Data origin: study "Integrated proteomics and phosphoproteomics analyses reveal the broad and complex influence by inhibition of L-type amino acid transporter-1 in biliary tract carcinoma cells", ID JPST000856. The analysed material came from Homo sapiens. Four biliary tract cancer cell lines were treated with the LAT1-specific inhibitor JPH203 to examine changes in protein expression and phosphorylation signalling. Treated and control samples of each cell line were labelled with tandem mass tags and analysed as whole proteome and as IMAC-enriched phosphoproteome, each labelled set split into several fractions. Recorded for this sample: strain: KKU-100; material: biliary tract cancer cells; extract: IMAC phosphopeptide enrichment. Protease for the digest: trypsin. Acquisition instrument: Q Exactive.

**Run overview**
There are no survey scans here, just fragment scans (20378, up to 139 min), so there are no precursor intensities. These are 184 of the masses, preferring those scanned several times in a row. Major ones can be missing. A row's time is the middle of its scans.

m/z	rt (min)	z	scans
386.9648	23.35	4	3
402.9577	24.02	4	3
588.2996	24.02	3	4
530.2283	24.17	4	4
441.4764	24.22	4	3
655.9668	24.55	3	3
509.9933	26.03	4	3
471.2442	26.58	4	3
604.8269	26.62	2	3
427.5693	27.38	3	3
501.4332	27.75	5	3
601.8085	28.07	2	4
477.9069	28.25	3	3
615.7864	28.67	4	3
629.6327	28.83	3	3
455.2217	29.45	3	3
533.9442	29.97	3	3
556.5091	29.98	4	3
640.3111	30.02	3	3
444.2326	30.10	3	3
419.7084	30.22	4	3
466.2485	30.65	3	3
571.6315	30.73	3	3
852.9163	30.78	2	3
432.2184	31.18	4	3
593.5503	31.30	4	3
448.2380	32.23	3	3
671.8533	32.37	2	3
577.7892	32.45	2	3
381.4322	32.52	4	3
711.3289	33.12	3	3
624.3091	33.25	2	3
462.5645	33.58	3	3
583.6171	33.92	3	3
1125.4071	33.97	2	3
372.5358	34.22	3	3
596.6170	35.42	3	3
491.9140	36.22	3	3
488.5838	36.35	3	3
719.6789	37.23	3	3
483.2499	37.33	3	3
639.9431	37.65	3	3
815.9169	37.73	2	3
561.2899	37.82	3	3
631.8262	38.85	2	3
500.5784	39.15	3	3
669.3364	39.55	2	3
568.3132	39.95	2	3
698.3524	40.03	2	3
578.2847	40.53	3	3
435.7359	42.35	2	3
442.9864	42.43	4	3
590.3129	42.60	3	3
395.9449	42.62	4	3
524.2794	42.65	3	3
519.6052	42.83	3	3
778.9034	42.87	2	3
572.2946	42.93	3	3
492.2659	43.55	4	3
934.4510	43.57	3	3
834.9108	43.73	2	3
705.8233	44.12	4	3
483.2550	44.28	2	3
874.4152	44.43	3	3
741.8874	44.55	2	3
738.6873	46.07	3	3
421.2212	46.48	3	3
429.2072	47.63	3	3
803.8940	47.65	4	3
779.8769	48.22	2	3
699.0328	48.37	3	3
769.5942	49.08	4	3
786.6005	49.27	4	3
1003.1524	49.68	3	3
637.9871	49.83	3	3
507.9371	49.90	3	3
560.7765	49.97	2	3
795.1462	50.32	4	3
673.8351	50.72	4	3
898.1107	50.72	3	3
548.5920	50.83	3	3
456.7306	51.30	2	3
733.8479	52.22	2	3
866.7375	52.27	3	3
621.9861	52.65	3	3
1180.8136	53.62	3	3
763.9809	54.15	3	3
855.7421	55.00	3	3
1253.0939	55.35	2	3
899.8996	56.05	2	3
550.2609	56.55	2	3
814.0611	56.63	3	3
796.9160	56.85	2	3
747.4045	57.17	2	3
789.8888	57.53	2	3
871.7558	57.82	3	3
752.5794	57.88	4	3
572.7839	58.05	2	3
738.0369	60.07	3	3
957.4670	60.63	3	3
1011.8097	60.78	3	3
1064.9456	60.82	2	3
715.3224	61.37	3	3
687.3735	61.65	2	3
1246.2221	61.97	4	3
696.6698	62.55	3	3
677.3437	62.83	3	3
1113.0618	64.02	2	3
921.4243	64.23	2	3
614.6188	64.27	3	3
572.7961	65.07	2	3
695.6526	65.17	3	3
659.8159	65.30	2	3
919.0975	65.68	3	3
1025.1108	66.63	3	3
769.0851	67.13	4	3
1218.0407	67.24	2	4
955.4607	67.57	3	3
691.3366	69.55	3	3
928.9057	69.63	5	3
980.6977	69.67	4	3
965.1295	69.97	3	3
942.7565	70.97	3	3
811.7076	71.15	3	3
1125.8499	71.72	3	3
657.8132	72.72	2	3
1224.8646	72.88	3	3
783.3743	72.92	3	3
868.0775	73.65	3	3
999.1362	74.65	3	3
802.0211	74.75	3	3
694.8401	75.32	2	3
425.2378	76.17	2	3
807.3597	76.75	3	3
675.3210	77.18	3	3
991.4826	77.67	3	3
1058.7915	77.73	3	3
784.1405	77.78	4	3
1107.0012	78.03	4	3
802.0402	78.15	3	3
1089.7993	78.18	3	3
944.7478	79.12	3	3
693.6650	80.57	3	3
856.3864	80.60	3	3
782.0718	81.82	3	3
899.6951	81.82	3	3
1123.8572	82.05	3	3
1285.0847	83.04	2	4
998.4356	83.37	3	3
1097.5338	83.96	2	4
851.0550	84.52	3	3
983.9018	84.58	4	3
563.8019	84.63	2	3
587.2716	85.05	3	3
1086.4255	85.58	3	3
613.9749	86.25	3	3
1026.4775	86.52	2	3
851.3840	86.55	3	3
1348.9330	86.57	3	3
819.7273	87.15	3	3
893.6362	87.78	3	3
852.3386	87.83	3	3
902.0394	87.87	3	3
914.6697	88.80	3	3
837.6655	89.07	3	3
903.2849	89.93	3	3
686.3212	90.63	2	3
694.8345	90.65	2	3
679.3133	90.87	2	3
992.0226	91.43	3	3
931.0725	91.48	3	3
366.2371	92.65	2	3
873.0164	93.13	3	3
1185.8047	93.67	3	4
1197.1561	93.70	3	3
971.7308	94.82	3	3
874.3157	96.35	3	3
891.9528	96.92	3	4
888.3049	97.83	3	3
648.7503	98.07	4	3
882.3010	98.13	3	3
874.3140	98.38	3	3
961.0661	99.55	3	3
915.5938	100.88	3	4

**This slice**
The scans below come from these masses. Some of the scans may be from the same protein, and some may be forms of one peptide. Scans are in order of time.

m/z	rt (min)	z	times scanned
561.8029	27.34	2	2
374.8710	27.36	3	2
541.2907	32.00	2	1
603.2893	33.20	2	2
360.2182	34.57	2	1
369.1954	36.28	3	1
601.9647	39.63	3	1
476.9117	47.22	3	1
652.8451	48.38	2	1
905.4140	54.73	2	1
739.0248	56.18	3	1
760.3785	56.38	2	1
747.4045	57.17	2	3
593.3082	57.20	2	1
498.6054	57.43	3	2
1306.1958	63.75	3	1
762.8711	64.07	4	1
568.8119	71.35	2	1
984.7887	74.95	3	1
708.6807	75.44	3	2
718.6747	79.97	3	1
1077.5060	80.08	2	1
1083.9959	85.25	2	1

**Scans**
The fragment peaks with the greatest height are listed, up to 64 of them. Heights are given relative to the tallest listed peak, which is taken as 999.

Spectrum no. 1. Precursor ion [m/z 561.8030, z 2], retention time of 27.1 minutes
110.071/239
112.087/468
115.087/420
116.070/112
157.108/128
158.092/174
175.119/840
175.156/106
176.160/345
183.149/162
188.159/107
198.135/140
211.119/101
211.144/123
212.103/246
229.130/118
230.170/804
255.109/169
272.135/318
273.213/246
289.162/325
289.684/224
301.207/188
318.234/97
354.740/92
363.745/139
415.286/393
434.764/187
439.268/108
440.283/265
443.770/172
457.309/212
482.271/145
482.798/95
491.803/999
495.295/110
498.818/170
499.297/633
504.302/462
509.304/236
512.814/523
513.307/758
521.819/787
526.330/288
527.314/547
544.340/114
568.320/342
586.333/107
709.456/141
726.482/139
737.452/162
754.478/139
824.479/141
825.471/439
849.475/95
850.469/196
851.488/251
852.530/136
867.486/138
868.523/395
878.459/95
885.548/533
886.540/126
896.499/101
Proposed sequence: (+229.16)-ARS(+79.97)PINR
ID confidence: 0.99
Lower-ranked matches: none in contention
From: Denticleless protein homolog (DTL, Q9NZJ0)
Peaks accounted for: 175.119 y1, 230.170 intact tag, 499.297 y4, 512.814 precursor-98^2, 112.087 Imm-R-17, 568.320 y5-98, 289.162 y2, 272.135 y2-17, 526.330 b3-98, 440.283 b2-17, 273.213 a1, 457.309 b2, 301.207 b1, 158.092 y1-17, 482.271 y4-17, 157.108 y1-18

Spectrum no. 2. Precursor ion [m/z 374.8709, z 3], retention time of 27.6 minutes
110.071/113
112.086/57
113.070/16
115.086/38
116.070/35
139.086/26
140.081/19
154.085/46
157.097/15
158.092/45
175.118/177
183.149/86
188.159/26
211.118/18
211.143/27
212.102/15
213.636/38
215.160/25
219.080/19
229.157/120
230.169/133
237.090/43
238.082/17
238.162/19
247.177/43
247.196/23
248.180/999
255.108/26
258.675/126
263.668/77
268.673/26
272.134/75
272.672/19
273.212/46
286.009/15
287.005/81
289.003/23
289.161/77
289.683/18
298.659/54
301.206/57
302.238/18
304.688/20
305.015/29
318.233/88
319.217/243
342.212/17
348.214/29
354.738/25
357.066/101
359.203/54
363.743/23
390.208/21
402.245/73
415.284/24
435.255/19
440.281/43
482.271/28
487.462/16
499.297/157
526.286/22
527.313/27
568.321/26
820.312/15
Same neutral mass as scan 1, at another charge. The peaks in common include that scan's b1, y1, y2 and y4.
Proposed sequence: (+229.16)-ARS(+79.97)PINR
ID confidence: 0.99
Lower-ranked matches: none in contention
From: Denticleless protein homolog (DTL, Q9NZJ0)
Peaks accounted for: 175.118 y1, 499.297 y4, 230.169 intact tag, 229.157 b2^2, 289.161 y2, 263.668 b3-98^2, 272.134 y2-17, 402.245 y3, 112.086 Imm-R-17, 301.206 b1, 273.212 a1, 158.092 y1-17, 440.281 b2-17, 482.271 y4-17, 568.321 y5-98, 342.212 precursor-98^3

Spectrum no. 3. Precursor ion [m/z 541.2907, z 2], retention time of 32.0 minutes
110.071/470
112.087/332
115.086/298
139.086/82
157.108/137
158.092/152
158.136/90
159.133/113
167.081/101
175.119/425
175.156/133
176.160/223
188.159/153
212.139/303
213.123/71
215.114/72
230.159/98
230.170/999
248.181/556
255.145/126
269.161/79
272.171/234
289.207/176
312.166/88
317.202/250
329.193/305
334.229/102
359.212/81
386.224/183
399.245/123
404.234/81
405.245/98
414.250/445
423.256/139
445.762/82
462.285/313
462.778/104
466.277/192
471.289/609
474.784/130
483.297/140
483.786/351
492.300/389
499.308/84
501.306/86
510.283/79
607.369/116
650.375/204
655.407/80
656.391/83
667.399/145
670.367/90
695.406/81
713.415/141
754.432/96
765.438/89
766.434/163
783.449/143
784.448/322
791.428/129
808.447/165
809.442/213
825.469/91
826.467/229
Proposed sequence: (+229.16)-SS(+79.97)LRGPR
ID confidence: 0.98
Lower-ranked matches: none in contention
From: Segment polarity protein dishevelled homolog DVL-3 (DVL3, Q92997)
Peaks accounted for: 230.170 intact tag, 175.119 y1, 492.300 precursor-98^2, 112.087 Imm-R-17, 329.193 y3, 317.202 b1, 272.171 y2, 386.224 b2-98, 289.207 a1, 158.092 y1-17, 667.399 y6-98, 157.108 y1-18, 255.145 y2-17, 405.245 b6-98^2, 312.166 y3-17, 499.308 b3-98, 655.407 b4-98

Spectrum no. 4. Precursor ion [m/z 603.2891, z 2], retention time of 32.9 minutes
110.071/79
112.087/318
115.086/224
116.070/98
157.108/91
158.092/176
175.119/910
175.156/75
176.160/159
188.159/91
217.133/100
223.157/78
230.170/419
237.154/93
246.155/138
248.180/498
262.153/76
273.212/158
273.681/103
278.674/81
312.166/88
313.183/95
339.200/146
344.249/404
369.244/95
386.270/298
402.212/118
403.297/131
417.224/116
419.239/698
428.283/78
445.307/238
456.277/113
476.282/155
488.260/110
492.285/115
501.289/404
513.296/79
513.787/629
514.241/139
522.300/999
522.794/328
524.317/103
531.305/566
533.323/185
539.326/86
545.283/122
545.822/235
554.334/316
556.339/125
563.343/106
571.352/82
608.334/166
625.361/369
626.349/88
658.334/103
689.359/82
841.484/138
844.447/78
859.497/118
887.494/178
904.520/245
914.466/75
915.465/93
Proposed sequence: (+229.16)-RSM(+15.99)S(+79.97)PFR
ID confidence: 0.95
Lower-ranked matches: none in contention
From: Membrane-associated tyrosine- and threonine-specific cdc2-inhibitory kinase (PKMYT1, Q99640)
Peaks accounted for: 175.119 y1, 419.239 y3, 230.170 intact tag, 112.087 Imm-R-17, 386.270 b1, 445.307 a2, 158.092 y1-17, 556.339 b3-64, 402.212 y3-17, 456.277 b2-17, 488.260 y4-98, 157.108 y1-18, 689.359 b4-98

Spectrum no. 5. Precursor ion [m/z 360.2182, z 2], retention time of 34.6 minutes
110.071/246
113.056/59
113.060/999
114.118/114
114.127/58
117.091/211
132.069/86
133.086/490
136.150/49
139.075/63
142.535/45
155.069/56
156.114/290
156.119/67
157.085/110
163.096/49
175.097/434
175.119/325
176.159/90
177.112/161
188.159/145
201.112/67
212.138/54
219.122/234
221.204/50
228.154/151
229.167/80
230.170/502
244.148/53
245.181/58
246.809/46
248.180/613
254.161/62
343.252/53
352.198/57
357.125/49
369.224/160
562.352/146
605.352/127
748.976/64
Proposed sequence: no peptide assigned

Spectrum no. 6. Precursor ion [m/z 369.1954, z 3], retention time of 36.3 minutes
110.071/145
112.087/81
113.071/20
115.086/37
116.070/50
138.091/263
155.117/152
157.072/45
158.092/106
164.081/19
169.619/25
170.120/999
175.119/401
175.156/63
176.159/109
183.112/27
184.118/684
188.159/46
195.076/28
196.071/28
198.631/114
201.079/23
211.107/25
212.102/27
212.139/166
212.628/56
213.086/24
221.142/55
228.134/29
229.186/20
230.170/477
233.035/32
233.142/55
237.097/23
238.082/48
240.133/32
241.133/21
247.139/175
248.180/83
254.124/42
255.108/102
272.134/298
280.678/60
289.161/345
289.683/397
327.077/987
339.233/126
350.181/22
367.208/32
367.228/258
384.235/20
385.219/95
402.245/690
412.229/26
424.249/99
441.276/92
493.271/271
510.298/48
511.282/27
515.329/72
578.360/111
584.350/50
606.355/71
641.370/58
Proposed sequence: (+229.16)-HGS(+79.97)ILNR
ID confidence: 0.99
Lower-ranked matches: none in contention
From: Rho guanine nucleotide exchange factor 12 (ARHGEF12, Q9NZN5)
Peaks accounted for: 402.245 y3, 184.118 b1^2, 230.170 intact tag, 175.119 y1, 289.161 y2, 272.134 y2-17, 493.271 b3-98, 367.228 b1, 247.139 b3-98^2, 110.071 Imm-H, 339.233 a1, 158.092 y1-17, 424.249 b2, 385.219 y3-17, 112.087 Imm-R-17, 515.329 y4, 606.355 b4-98, 641.370 y6-98, 212.628 b2^2, 584.350 y5-98, 228.134 int(LN), 384.235 y3-18

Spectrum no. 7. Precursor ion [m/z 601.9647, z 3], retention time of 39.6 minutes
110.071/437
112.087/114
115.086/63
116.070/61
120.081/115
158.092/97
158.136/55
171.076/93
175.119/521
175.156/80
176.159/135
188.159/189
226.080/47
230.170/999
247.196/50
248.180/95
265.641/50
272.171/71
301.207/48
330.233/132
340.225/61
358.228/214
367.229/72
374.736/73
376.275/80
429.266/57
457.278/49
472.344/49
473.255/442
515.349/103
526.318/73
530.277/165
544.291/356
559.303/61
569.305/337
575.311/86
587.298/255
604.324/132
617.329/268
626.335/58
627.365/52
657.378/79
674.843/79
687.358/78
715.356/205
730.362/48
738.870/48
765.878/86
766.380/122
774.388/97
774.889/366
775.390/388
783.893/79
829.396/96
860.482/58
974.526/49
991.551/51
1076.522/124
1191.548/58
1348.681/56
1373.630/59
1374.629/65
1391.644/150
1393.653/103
Proposed sequence: (+229.16)-QDGGQNES(+79.97)FK(+229.16)R
ID confidence: 0.99
Lower-ranked matches: none in contention
From: Probable ATP-dependent RNA helicase DDX46 (DDX46, Q7L014)
Peaks accounted for: 230.170 intact tag, 175.119 y1, 473.255 b2, 569.305 precursor-98^3, 617.329 y9-98^2, 587.298 b4, 358.228 b1, 715.356 b5, 530.277 b3, 330.233 a1, 120.081 Imm-F, 112.087 Imm-R-17, 515.349 y2-17, 158.092 y1-17, 829.396 b6, 674.843 y10-98^2, 687.358 a5, 374.736 y4-98^2, 559.303 a4, 340.225 y3^2, 1348.681 y10-98, 991.551 y6-98

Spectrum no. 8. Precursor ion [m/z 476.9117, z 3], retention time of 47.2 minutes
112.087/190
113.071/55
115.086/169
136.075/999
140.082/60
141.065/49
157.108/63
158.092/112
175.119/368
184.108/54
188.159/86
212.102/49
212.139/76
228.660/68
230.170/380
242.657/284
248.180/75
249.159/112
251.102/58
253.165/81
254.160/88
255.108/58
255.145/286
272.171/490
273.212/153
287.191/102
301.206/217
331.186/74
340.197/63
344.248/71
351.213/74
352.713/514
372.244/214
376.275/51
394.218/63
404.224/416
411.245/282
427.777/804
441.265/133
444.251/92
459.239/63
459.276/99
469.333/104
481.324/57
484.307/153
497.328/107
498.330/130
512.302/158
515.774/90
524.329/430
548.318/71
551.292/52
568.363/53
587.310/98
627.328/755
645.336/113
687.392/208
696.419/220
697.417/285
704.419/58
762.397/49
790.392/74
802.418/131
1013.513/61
Proposed sequence: (+229.16)-AAS(+79.97)ADYLRPR
ID confidence: 0.99
Lower-ranked matches: none in contention
From: Eukaryotic translation initiation factor 4E transporter (EIF4ENIF1, Q9NRA8)
Peaks accounted for: 136.075 Imm-Y, 627.328 b5-98, 352.713 y5^2, 272.171 y2, 524.329 y4-17, 230.170 intact tag, 175.119 y1, 255.145 y2-17, 411.245 y3-17, 301.206 b1, 372.244 b2, 687.392 y5-17, 112.087 Imm-R-17, 512.302 b4-98, 273.212 a1, 441.265 b3-98, 802.418 y6-17, 158.092 y1-17, 444.251 precursor-98^3, 515.774 y9-98^2, 254.160 y2-18, 790.392 b6-98, 344.248 a2, 157.108 y1-18, 704.419 y5

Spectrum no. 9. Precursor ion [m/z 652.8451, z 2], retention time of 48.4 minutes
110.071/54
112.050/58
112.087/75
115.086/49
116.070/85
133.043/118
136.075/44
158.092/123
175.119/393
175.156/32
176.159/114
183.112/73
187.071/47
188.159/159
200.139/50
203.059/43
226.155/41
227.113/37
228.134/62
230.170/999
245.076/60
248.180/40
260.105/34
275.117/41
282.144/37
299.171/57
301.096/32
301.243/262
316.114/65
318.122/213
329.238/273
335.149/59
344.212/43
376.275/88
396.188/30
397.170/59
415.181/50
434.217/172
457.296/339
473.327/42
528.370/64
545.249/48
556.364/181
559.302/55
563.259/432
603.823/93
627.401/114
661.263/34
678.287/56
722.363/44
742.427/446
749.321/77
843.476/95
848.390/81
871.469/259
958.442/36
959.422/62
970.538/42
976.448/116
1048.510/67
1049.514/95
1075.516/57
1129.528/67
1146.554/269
Proposed sequence: (+229.16)-VQVADEVC(+57.02)R
ID confidence: 0.99
Lower-ranked matches: none in contention
From: Destrin (DSTN, P60981)
Peaks accounted for: 230.170 intact tag, 742.427 b5, 563.259 y4, 175.119 y1, 457.296 b2, 329.238 b1, 301.243 a1, 871.469 b6, 318.122 y2-17, 556.364 b3, 434.217 y3, 158.092 y1-17, 133.043 Imm-C(cam), 976.448 y8, 627.401 b4, 843.476 a6, 848.390 y7, 749.321 y6, 112.087 Imm-R-17, 316.114 int(ADE), 528.370 a3, 959.422 y8-17, 228.134 int(QV), 245.076 int(DE), 335.149 y2, 299.171 int(QVA), 678.287 y5, 200.139 int(QV-28), 415.181 int(VADE), 545.249 y4-18, 187.071 int(AD), 970.538 b7, 958.442 y8-18, 661.263 y5-17, 260.105 int(VC(+57.02))

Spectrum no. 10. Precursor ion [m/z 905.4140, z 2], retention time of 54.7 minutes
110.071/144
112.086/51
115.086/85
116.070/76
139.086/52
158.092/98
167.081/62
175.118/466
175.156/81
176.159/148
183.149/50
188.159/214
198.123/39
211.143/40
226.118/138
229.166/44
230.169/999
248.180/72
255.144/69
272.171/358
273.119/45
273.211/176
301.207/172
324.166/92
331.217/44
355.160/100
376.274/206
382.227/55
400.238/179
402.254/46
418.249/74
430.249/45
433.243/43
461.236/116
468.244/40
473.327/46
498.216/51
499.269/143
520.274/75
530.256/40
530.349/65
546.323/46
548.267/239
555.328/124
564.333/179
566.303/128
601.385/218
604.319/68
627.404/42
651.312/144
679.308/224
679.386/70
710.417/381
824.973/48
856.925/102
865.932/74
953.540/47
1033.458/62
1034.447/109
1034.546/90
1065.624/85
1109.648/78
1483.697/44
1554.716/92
Proposed sequence: (+229.16)-AC(+57.02)SMPQELPQS(+79.97)PR
ID confidence: 0.99
Lower-ranked matches: none in contention
From: Ubiquitin carboxyl-terminal hydrolase MINDY-1 (MINDY1, Q8N5J2)
Peaks accounted for: 230.169 intact tag, 175.118 y1, 272.171 y2, 548.267 b3, 679.308 b4, 273.211 a1, 301.207 b1, 651.312 a4, 566.303 y5-98, 461.236 b2, 355.160 int(PQE), 158.092 y1-17, 520.274 a3, 679.386 y6-98, 255.144 y2-17, 1033.458 b7, 112.086 Imm-R-17, 433.243 a2, 530.256 b3-18, 468.244 int(PQEL)

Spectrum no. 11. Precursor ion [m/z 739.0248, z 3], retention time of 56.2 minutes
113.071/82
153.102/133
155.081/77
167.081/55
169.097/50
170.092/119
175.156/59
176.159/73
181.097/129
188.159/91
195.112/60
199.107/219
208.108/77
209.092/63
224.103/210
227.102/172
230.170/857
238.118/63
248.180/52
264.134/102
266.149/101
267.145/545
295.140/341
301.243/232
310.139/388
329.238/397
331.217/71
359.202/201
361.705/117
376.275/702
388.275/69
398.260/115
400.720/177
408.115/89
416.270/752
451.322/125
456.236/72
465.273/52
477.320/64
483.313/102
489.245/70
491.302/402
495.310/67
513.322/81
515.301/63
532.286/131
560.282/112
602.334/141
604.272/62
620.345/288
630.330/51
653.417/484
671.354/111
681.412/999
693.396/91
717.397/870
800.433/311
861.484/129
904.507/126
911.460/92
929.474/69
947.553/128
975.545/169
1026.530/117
Proposed sequence: (+229.16)-TPSSS(+79.97)PPIT(+79.97)PPASETK(+229.16)
ID confidence: 0.90
Lower-ranked matches: none in contention
From: Denticleless protein homolog (DTL, Q9NZJ0)
Peaks accounted for: 230.170 intact tag, 376.275 y1, 602.334 b4, 861.484 y6, 671.354 b5-98, 693.396 y4, 331.217 b1, 477.320 y2, 515.301 b3

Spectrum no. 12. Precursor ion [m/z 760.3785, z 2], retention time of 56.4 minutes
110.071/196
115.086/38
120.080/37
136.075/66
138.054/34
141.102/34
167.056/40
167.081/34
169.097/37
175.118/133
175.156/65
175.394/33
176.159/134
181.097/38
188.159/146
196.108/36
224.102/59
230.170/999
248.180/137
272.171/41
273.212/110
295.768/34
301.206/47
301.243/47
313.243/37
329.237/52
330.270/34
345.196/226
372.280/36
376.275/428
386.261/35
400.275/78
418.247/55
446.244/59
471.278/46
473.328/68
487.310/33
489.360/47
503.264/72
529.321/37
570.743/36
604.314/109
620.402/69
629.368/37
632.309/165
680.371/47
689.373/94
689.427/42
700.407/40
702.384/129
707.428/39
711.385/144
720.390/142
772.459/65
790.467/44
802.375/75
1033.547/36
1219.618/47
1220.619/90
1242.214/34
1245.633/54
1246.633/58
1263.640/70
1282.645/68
Proposed sequence: (+229.16)-DTGETS(+79.97)MLK(+229.16)
ID confidence: 0.55
Lower-ranked matches: (+229.16)-DTGET(+79.97)SMLK(+229.16), 0.40
The doubt is over which residue is modified.
From: STEAP1 protein (STEAP1, Q9UHE8) (or a close relative)
Fragments explained for the leading candidate: 230.170 intact tag, 376.275 y1, 345.196 b1, 632.309 b4, 711.385 precursor-98^2, 604.314 a4, 802.375 b6-98, 503.264 b3, 620.402 y3, 446.244 b2, 418.247 a2, 489.360 y2, 790.467 y5-98, 689.427 y4-98

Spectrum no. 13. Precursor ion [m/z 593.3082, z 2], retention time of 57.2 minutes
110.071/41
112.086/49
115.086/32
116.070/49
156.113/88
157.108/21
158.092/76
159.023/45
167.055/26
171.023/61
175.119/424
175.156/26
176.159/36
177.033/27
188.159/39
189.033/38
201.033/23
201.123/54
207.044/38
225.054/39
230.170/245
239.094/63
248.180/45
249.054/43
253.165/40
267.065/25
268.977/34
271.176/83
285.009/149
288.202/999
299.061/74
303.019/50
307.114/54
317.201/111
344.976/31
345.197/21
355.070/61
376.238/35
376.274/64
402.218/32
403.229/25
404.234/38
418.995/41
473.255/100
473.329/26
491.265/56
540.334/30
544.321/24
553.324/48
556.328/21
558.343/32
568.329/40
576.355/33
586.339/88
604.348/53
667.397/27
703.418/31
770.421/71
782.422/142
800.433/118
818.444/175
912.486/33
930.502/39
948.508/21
Proposed sequence: (+229.16)-SSS(+79.97)LVDIR
ID confidence: 0.95
Lower-ranked matches: none in contention
From: Alsin (ALS2, Q96Q42)
Peaks accounted for: 288.202 y2, 175.119 y1, 230.170 intact tag, 800.433 b6-98, 317.201 b1, 473.255 b3-98, 586.339 b4-98, 271.176 y2-17, 158.092 y1-17, 112.086 Imm-R-17, 404.234 b2, 376.238 a2, 403.229 y3, 544.321 precursor-98^2, 157.108 y1-18

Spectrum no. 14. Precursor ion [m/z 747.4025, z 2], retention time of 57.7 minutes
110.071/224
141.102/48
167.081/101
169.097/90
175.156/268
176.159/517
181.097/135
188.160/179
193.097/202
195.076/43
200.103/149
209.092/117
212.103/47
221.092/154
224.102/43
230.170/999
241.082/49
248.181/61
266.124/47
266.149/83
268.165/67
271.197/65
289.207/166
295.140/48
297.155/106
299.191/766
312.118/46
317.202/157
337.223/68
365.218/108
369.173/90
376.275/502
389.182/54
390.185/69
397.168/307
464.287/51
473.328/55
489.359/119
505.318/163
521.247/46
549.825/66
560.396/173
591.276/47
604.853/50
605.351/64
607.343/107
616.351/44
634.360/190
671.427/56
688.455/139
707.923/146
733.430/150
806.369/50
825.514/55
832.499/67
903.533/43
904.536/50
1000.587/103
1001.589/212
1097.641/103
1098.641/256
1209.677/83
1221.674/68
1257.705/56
Proposed sequence: (+229.16)-S(+79.97)PPAVVEEK(+229.16)
ID confidence: 0.99
Lower-ranked matches: none in contention
From: Zinc finger protein 618 (ZNF618, Q5T7W0)
Peaks accounted for: 230.170 intact tag, 376.275 y1, 397.168 b1, 634.360 y3, 505.318 y2, 733.430 y4, 365.218 int(PPAV), 1097.641 y8, 1000.587 y7, 369.173 a1, 266.149 int(PPA), 268.165 int(PAV), 832.499 y5, 464.287 int(PPAVV), 591.276 b3, 616.351 y3-18, 903.533 y6

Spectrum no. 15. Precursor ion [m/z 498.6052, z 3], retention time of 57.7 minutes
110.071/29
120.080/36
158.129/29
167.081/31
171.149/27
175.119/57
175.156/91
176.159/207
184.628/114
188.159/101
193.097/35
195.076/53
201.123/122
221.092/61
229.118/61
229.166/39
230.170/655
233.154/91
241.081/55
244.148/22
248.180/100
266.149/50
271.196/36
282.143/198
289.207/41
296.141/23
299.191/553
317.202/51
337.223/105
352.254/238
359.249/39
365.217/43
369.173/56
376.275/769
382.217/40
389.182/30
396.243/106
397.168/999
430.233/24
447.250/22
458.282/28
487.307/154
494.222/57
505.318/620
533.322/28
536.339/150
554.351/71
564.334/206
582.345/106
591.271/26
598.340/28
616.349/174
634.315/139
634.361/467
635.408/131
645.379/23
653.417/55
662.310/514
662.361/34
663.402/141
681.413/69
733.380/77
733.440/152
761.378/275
The same neutral mass as scan 14, in a different charge state and at about the same time. Shared peaks include scan 14's b1, b3, y1, y2 and y3.
Proposed sequence: (+229.16)-S(+79.97)PPAVVEEK(+229.16)
ID confidence: 0.99
Lower-ranked matches: none in contention
From: Zinc finger protein 618 (ZNF618, Q5T7W0)
Peaks accounted for: 397.168 b1, 376.275 y1, 230.170 intact tag, 505.318 y2, 662.310 b4, 634.361 y3, 761.378 b5, 564.334 b4-98, 616.349 y3-18, 487.307 y2-18, 663.402 b5-98, 634.315 a4, 201.123 int(VE-28), 396.243 b2-98, 733.380 a5, 229.118 int(VE), 494.222 b2, 369.173 a1, 266.149 int(PPA), 365.217 int(PPAV), 359.249 y1-17, 591.271 b3

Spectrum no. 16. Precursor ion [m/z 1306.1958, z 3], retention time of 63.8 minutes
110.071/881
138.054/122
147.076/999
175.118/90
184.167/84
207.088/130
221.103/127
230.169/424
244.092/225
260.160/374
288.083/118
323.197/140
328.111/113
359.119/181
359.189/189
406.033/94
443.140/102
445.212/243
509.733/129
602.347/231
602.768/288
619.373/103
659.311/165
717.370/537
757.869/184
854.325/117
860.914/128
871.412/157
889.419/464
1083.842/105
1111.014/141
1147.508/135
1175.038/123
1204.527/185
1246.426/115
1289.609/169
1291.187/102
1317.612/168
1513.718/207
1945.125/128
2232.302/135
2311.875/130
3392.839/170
Proposed sequence: (+229.16)-TRDDGDEEGLLT(+79.97)HSEEELEHS(+79.97)QDTDADDGALQ
ID confidence: 0.25
Lower-ranked matches: (+229.16)-TRDDGDEEGLLT(+79.97)HSEEELEHSQDT(+79.97)DADDGALQ, 0.20; (+229.16)-TRDDGDEEGLLT(+79.97)HS(+79.97)EEELEHSQDTDADDGALQ, 0.15; (+229.16)-TRDDGDEEGLLTHS(+79.97)EEELEHS(+79.97)QDTDADDGALQ, 0.10
The doubt is over which residue is modified.
From: Isoform 1 of RNA-binding protein Raly (RALY, Q9UKM9-2) (or a close relative), if the peptide is right
Fragments explained for the leading candidate: 147.076 y1, 110.071 Imm-H, 717.370 b4, 889.419 b6, 230.169 intact tag, 260.160 y2, 602.768 b9^2, 445.212 b6^2, 602.347 b3, 244.092 int(QD), 1513.718 b12-98, 359.189 b4^2, 1204.527 b9, 359.119 int(ADDG), 1289.609 a10, 1317.612 b10, 659.311 b10^2, 871.412 b6-18, 1147.508 b8, 509.733 b7^2, 288.083 int(DDG)

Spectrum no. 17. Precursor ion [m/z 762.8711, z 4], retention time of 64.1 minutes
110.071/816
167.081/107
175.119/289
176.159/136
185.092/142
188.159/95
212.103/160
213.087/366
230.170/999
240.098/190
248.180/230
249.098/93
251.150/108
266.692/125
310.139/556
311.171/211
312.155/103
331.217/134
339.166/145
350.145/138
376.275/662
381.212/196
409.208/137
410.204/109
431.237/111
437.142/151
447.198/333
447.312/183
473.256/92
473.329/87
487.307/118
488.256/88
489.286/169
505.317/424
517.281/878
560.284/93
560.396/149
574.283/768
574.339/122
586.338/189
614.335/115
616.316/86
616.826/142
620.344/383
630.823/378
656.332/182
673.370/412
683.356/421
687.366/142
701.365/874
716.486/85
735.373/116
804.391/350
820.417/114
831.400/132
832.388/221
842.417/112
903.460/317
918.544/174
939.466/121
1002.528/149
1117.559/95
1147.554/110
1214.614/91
Proposed sequence: (+229.16)-TGEPSPPHDILHEPPDVVS(+79.97)DDEK(+229.16)
ID confidence: 0.99
Lower-ranked matches: none in contention
From: RalA-binding protein 1 (RALBP1, Q15311)
Peaks accounted for: 230.170 intact tag, 517.281 b3, 701.365 b5, 110.071 Imm-H, 574.283 b9^2, 376.275 y1, 310.139 int(PPD), 505.317 y2, 673.370 a5, 620.344 y3, 630.823 b10^2, 213.087 int(PD), 804.391 y5-98, 447.198 int(PPHD), 903.460 y6-98, 586.338 a4, 656.332 y10-98^2, 489.286 a3, 1002.528 y7-98, 185.092 int(PS), 687.366 b11^2, 350.145 int(PHD), 409.208 int(PPDV), 331.217 b1, 487.307 y2-18, 735.373 y4, 614.335 b4, 820.417 b13^2, 1147.554 b9, 251.150 int(LH), 167.081 int(PS-18), 312.155 int(PDV), 1117.559 y8-98, 560.284 int(PPHDI), 1214.614 y9-98

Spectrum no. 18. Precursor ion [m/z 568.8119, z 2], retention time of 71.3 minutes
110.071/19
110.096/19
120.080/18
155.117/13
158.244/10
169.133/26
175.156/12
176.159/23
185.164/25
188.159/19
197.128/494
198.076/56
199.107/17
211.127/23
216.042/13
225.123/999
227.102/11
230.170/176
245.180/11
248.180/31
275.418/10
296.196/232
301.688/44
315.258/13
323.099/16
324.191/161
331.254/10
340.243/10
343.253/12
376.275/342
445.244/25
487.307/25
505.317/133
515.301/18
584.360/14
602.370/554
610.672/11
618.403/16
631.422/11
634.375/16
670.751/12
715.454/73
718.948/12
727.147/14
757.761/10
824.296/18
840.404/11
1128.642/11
Proposed sequence: (+42.01)-S(+79.97)LVIPEK(+229.16)
ID confidence: 0.99
Lower-ranked matches: none in contention
From: Small ribosomal subunit protein uS13 (RPS18, P62269)
Peaks accounted for: 225.123 b2-98, 602.370 y3, 376.275 y1, 230.170 intact tag, 324.191 b3-98, 505.317 y2, 715.454 y4, 487.307 y2-18, 199.107 int(PE-28), 323.099 b2, 584.360 y3-18, 227.102 int(PE)

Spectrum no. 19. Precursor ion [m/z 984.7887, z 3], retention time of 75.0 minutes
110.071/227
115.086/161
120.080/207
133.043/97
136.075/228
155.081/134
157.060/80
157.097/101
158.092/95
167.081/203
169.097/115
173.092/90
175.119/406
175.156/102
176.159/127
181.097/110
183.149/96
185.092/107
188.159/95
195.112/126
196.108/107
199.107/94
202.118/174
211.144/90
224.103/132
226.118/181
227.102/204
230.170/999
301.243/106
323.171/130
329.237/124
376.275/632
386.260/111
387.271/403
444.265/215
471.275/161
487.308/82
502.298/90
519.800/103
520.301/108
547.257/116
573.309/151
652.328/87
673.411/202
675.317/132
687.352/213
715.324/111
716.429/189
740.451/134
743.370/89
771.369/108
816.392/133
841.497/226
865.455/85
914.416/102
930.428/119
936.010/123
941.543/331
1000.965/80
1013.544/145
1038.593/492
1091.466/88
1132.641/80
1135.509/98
Proposed sequence: (+229.16)-VDENENC(+57.02)SSLGS(+79.97)PSEPPQTLDLVR
ID confidence: 0.40
Lower-ranked matches: (+229.16)-VDENENC(+57.02)S(+79.97)SLGSPSEPPQTLDLVR, 0.25; (+229.16)-VDENENC(+57.02)SS(+79.97)LGSPSEPPQTLDLVR, 0.20; (+229.16)-VDENENC(+57.02)SSLGSPS(+79.97)EPPQTLDLVR, 0.10
The doubt is over which residue is modified.
From: Regulation of nuclear pre-mRNA domain-containing protein 1A (RPRD1A, Q96P16)
Fragments explained for the leading candidate: 230.170 intact tag, 1038.593 y9, 175.119 y1, 387.271 y3, 941.543 y8, 444.265 b2, 687.352 b4, 716.429 y6, 471.275 y8^2, 573.309 b3, 816.392 b5, 323.171 int(PPQ), 329.237 b1, 930.428 b6, 520.301 y9^2+i, 301.243 a1, 519.800 y9^2, 133.043 Imm-C(cam), 158.092 y1-17, 502.298 y4, 652.328 int(PPQTLD)

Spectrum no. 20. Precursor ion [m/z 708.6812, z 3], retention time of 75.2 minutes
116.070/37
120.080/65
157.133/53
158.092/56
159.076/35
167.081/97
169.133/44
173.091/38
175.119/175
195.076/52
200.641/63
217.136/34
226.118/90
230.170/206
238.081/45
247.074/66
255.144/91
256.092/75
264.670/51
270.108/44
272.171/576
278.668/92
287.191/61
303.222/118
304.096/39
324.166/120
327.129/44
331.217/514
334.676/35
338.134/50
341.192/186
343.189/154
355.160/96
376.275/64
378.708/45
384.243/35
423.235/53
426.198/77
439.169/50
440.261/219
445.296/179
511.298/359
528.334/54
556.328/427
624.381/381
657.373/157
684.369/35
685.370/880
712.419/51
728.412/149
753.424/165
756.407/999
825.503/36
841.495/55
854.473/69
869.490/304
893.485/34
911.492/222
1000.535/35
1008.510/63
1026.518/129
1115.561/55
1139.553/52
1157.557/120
Proposed sequence: (+229.16)-TPQEAIMDGTEIAVS(+79.97)PR
ID confidence: 0.99
Lower-ranked matches: none in contention
From: E3 ubiquitin-protein ligase RING1 (RING1, Q06587)
Peaks accounted for: 756.407 b5, 685.370 b4, 272.171 y2, 331.217 b1, 556.328 b3, 624.381 y6-98, 511.298 y5-98, 869.490 b6, 911.492 y9-98, 440.261 y4-98, 230.170 intact tag, 341.192 y3-98, 175.119 y1, 753.424 y7-98, 657.373 a4, 728.412 a5, 1026.518 y10-98, 1157.557 y11-98, 303.222 a1, 355.160 int(PQE), 255.144 y2-17, 226.118 int(PQ), 426.198 int(PQEA), 854.473 y8-98, 247.074 int(MD), 158.092 y1-17, 841.495 a6, 1115.561 b8, 528.334 a3, 439.169 y3, 304.096 int(MDG), 1000.535 b7, 159.076 int(GT)

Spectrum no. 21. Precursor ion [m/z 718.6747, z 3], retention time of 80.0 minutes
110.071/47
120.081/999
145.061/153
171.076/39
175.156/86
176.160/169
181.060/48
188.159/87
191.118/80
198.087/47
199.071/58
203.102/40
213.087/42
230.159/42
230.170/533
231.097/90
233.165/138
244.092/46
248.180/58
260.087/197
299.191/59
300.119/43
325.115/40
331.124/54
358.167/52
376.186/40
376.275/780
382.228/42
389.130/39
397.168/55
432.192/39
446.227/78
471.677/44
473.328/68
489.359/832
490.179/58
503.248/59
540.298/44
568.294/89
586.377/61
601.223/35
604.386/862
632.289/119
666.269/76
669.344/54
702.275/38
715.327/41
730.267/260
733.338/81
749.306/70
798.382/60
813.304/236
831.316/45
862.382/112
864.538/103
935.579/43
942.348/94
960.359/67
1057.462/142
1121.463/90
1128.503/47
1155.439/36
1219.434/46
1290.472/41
Proposed sequence: (+229.16)-S(+79.97)M(+15.99)GETESGDAFLDLK(+229.16)
ID confidence: 0.99
Lower-ranked matches: none in contention
From: Eukaryotic translation initiation factor 4E transporter (EIF4ENIF1, Q9NRA8)
Peaks accounted for: 120.081 Imm-F, 604.386 y3, 489.359 y2, 376.275 y1, 230.170 intact tag, 730.267 b4, 813.304 b5-18, 260.087 int(SGD), 145.061 int(SG), 632.289 b4-98, 862.382 b6-98, 864.538 y5, 942.348 b6-18, 231.097 int(ET), 1121.463 b9-98, 733.338 b5-98, 446.227 b2-98, 666.269 b4-64, 960.359 b6, 586.377 y3-18, 503.248 b3-98, 397.168 b1, 331.124 int(SGDA), 244.092 int(GDA), 1219.434 b9, 831.316 b5, 935.579 y6, 213.087 int(ET-18), 1290.472 b10, 376.186 int(FLD), 203.102 int(ET-28), 389.130 int(ESGD), 702.275 a4, 1155.439 b9-64, 601.223 b3

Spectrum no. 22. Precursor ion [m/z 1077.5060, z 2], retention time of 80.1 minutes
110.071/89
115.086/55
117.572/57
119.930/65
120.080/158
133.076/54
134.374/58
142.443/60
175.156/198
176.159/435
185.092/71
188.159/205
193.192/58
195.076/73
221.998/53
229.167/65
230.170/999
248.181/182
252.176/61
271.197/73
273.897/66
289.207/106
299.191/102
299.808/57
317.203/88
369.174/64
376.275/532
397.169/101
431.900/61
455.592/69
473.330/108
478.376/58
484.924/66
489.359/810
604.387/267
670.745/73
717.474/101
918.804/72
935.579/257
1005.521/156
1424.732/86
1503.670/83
The same neutral mass as scan 21, in a different charge state and at about the same time. Recurring here: that scan's b1, y1, y2, y3 and y6.
Proposed sequence: (+229.16)-S(+79.97)M(+15.99)GETESGDAFLDLK(+229.16)
ID confidence: 0.80
Lower-ranked matches: (+229.16)-SM(+15.99)GET(+79.97)ESGDAFLDLK(+229.16), 0.10; (+229.16)-SM(+15.99)GETES(+79.97)GDAFLDLK(+229.16), 0.05
The doubt is over which residue is modified.
From: Eukaryotic translation initiation factor 4E transporter (EIF4ENIF1, Q9NRA8)
Fragments explained for the leading candidate: 230.170 intact tag, 489.359 y2, 376.275 y1, 604.387 y3, 935.579 y6, 120.080 Imm-F, 397.169 b1, 717.474 y4, 1424.732 y11, 369.174 a1

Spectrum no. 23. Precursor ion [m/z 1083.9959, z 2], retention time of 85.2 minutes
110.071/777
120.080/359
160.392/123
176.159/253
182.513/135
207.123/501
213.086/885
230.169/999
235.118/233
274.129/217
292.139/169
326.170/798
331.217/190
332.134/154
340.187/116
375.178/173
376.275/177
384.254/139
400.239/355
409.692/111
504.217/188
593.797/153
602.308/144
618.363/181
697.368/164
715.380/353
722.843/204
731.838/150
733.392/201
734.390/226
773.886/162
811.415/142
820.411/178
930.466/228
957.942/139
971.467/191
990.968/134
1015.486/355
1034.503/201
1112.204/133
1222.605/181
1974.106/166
Proposed sequence: unknown

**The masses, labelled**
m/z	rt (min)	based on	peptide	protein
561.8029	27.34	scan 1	(+229.16)-ARS(+79.97)PINR	DTL
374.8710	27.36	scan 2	(+229.16)-ARS(+79.97)PINR	DTL
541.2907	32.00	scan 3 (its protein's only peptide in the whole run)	(+229.16)-SS(+79.97)LRGPR	DVL3 (rests on one peptide)
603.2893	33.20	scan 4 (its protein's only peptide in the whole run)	(+229.16)-RSM(+15.99)S(+79.97)PFR	PKMYT1 (rests on one peptide)
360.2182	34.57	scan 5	unlabelled	-
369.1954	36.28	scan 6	(+229.16)-HGS(+79.97)ILNR	ARHGEF12
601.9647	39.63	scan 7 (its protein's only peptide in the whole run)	(+229.16)-QDGGQNES(+79.97)FK(+229.16)R	DDX46 (rests on one peptide)
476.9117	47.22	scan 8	(+229.16)-AAS(+79.97)ADYLRPR	EIF4ENIF1
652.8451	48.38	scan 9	(+229.16)-VQVADEVC(+57.02)R	DSTN
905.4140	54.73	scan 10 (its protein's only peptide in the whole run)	(+229.16)-AC(+57.02)SMPQELPQS(+79.97)PR	MINDY1 (rests on one peptide)
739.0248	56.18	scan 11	(+229.16)-TPSSS(+79.97)PPIT(+79.97)PPASETK(+229.16)	DTL
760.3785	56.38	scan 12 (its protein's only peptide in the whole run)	(+229.16)-DTGETS(+79.97)MLK(+229.16) (site uncertain)	STEAP1 (or a close relative) (rests on one peptide)
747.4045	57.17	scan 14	(+229.16)-S(+79.97)PPAVVEEK(+229.16)	ZNF618
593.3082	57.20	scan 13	(+229.16)-SSS(+79.97)LVDIR	ALS2
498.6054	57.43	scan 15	(+229.16)-S(+79.97)PPAVVEEK(+229.16)	ZNF618
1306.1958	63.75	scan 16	(+229.16)-TRDDGDEEGLLT(+79.97)HSEEELEHS(+79.97)QDTDADDGALQ (only a guess)	RALY (or a close relative), if the peptide is right
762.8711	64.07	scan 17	(+229.16)-TGEPSPPHDILHEPPDVVS(+79.97)DDEK(+229.16)	RALBP1
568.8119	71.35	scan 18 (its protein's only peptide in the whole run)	(+42.01)-S(+79.97)LVIPEK(+229.16)	RPS18 (rests on one peptide)
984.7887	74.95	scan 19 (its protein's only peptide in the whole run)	(+229.16)-VDENENC(+57.02)SSLGS(+79.97)PSEPPQTLDLVR (site uncertain)	RPRD1A (rests on one peptide)
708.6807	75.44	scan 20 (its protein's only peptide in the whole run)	(+229.16)-TPQEAIMDGTEIAVS(+79.97)PR	RING1 (rests on one peptide)
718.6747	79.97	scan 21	(+229.16)-S(+79.97)M(+15.99)GETESGDAFLDLK(+229.16)	EIF4ENIF1
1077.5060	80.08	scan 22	(+229.16)-S(+79.97)M(+15.99)GETESGDAFLDLK(+229.16) (site uncertain)	EIF4ENIF1
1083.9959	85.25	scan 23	unlabelled	-

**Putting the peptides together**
- Scans 1, 2 and 11: 2 peptides of Denticleless protein homolog (DTL, Q9NZJ0). These scans cover residues 476-482 and 508-523 of its 730 residues.
- Scans 8, 21 and 22: 2 peptides of Eukaryotic translation initiation factor 4E transporter (EIF4ENIF1, Q9NRA8). These scans cover residues 5-19 and 575-584 of its 985 residues.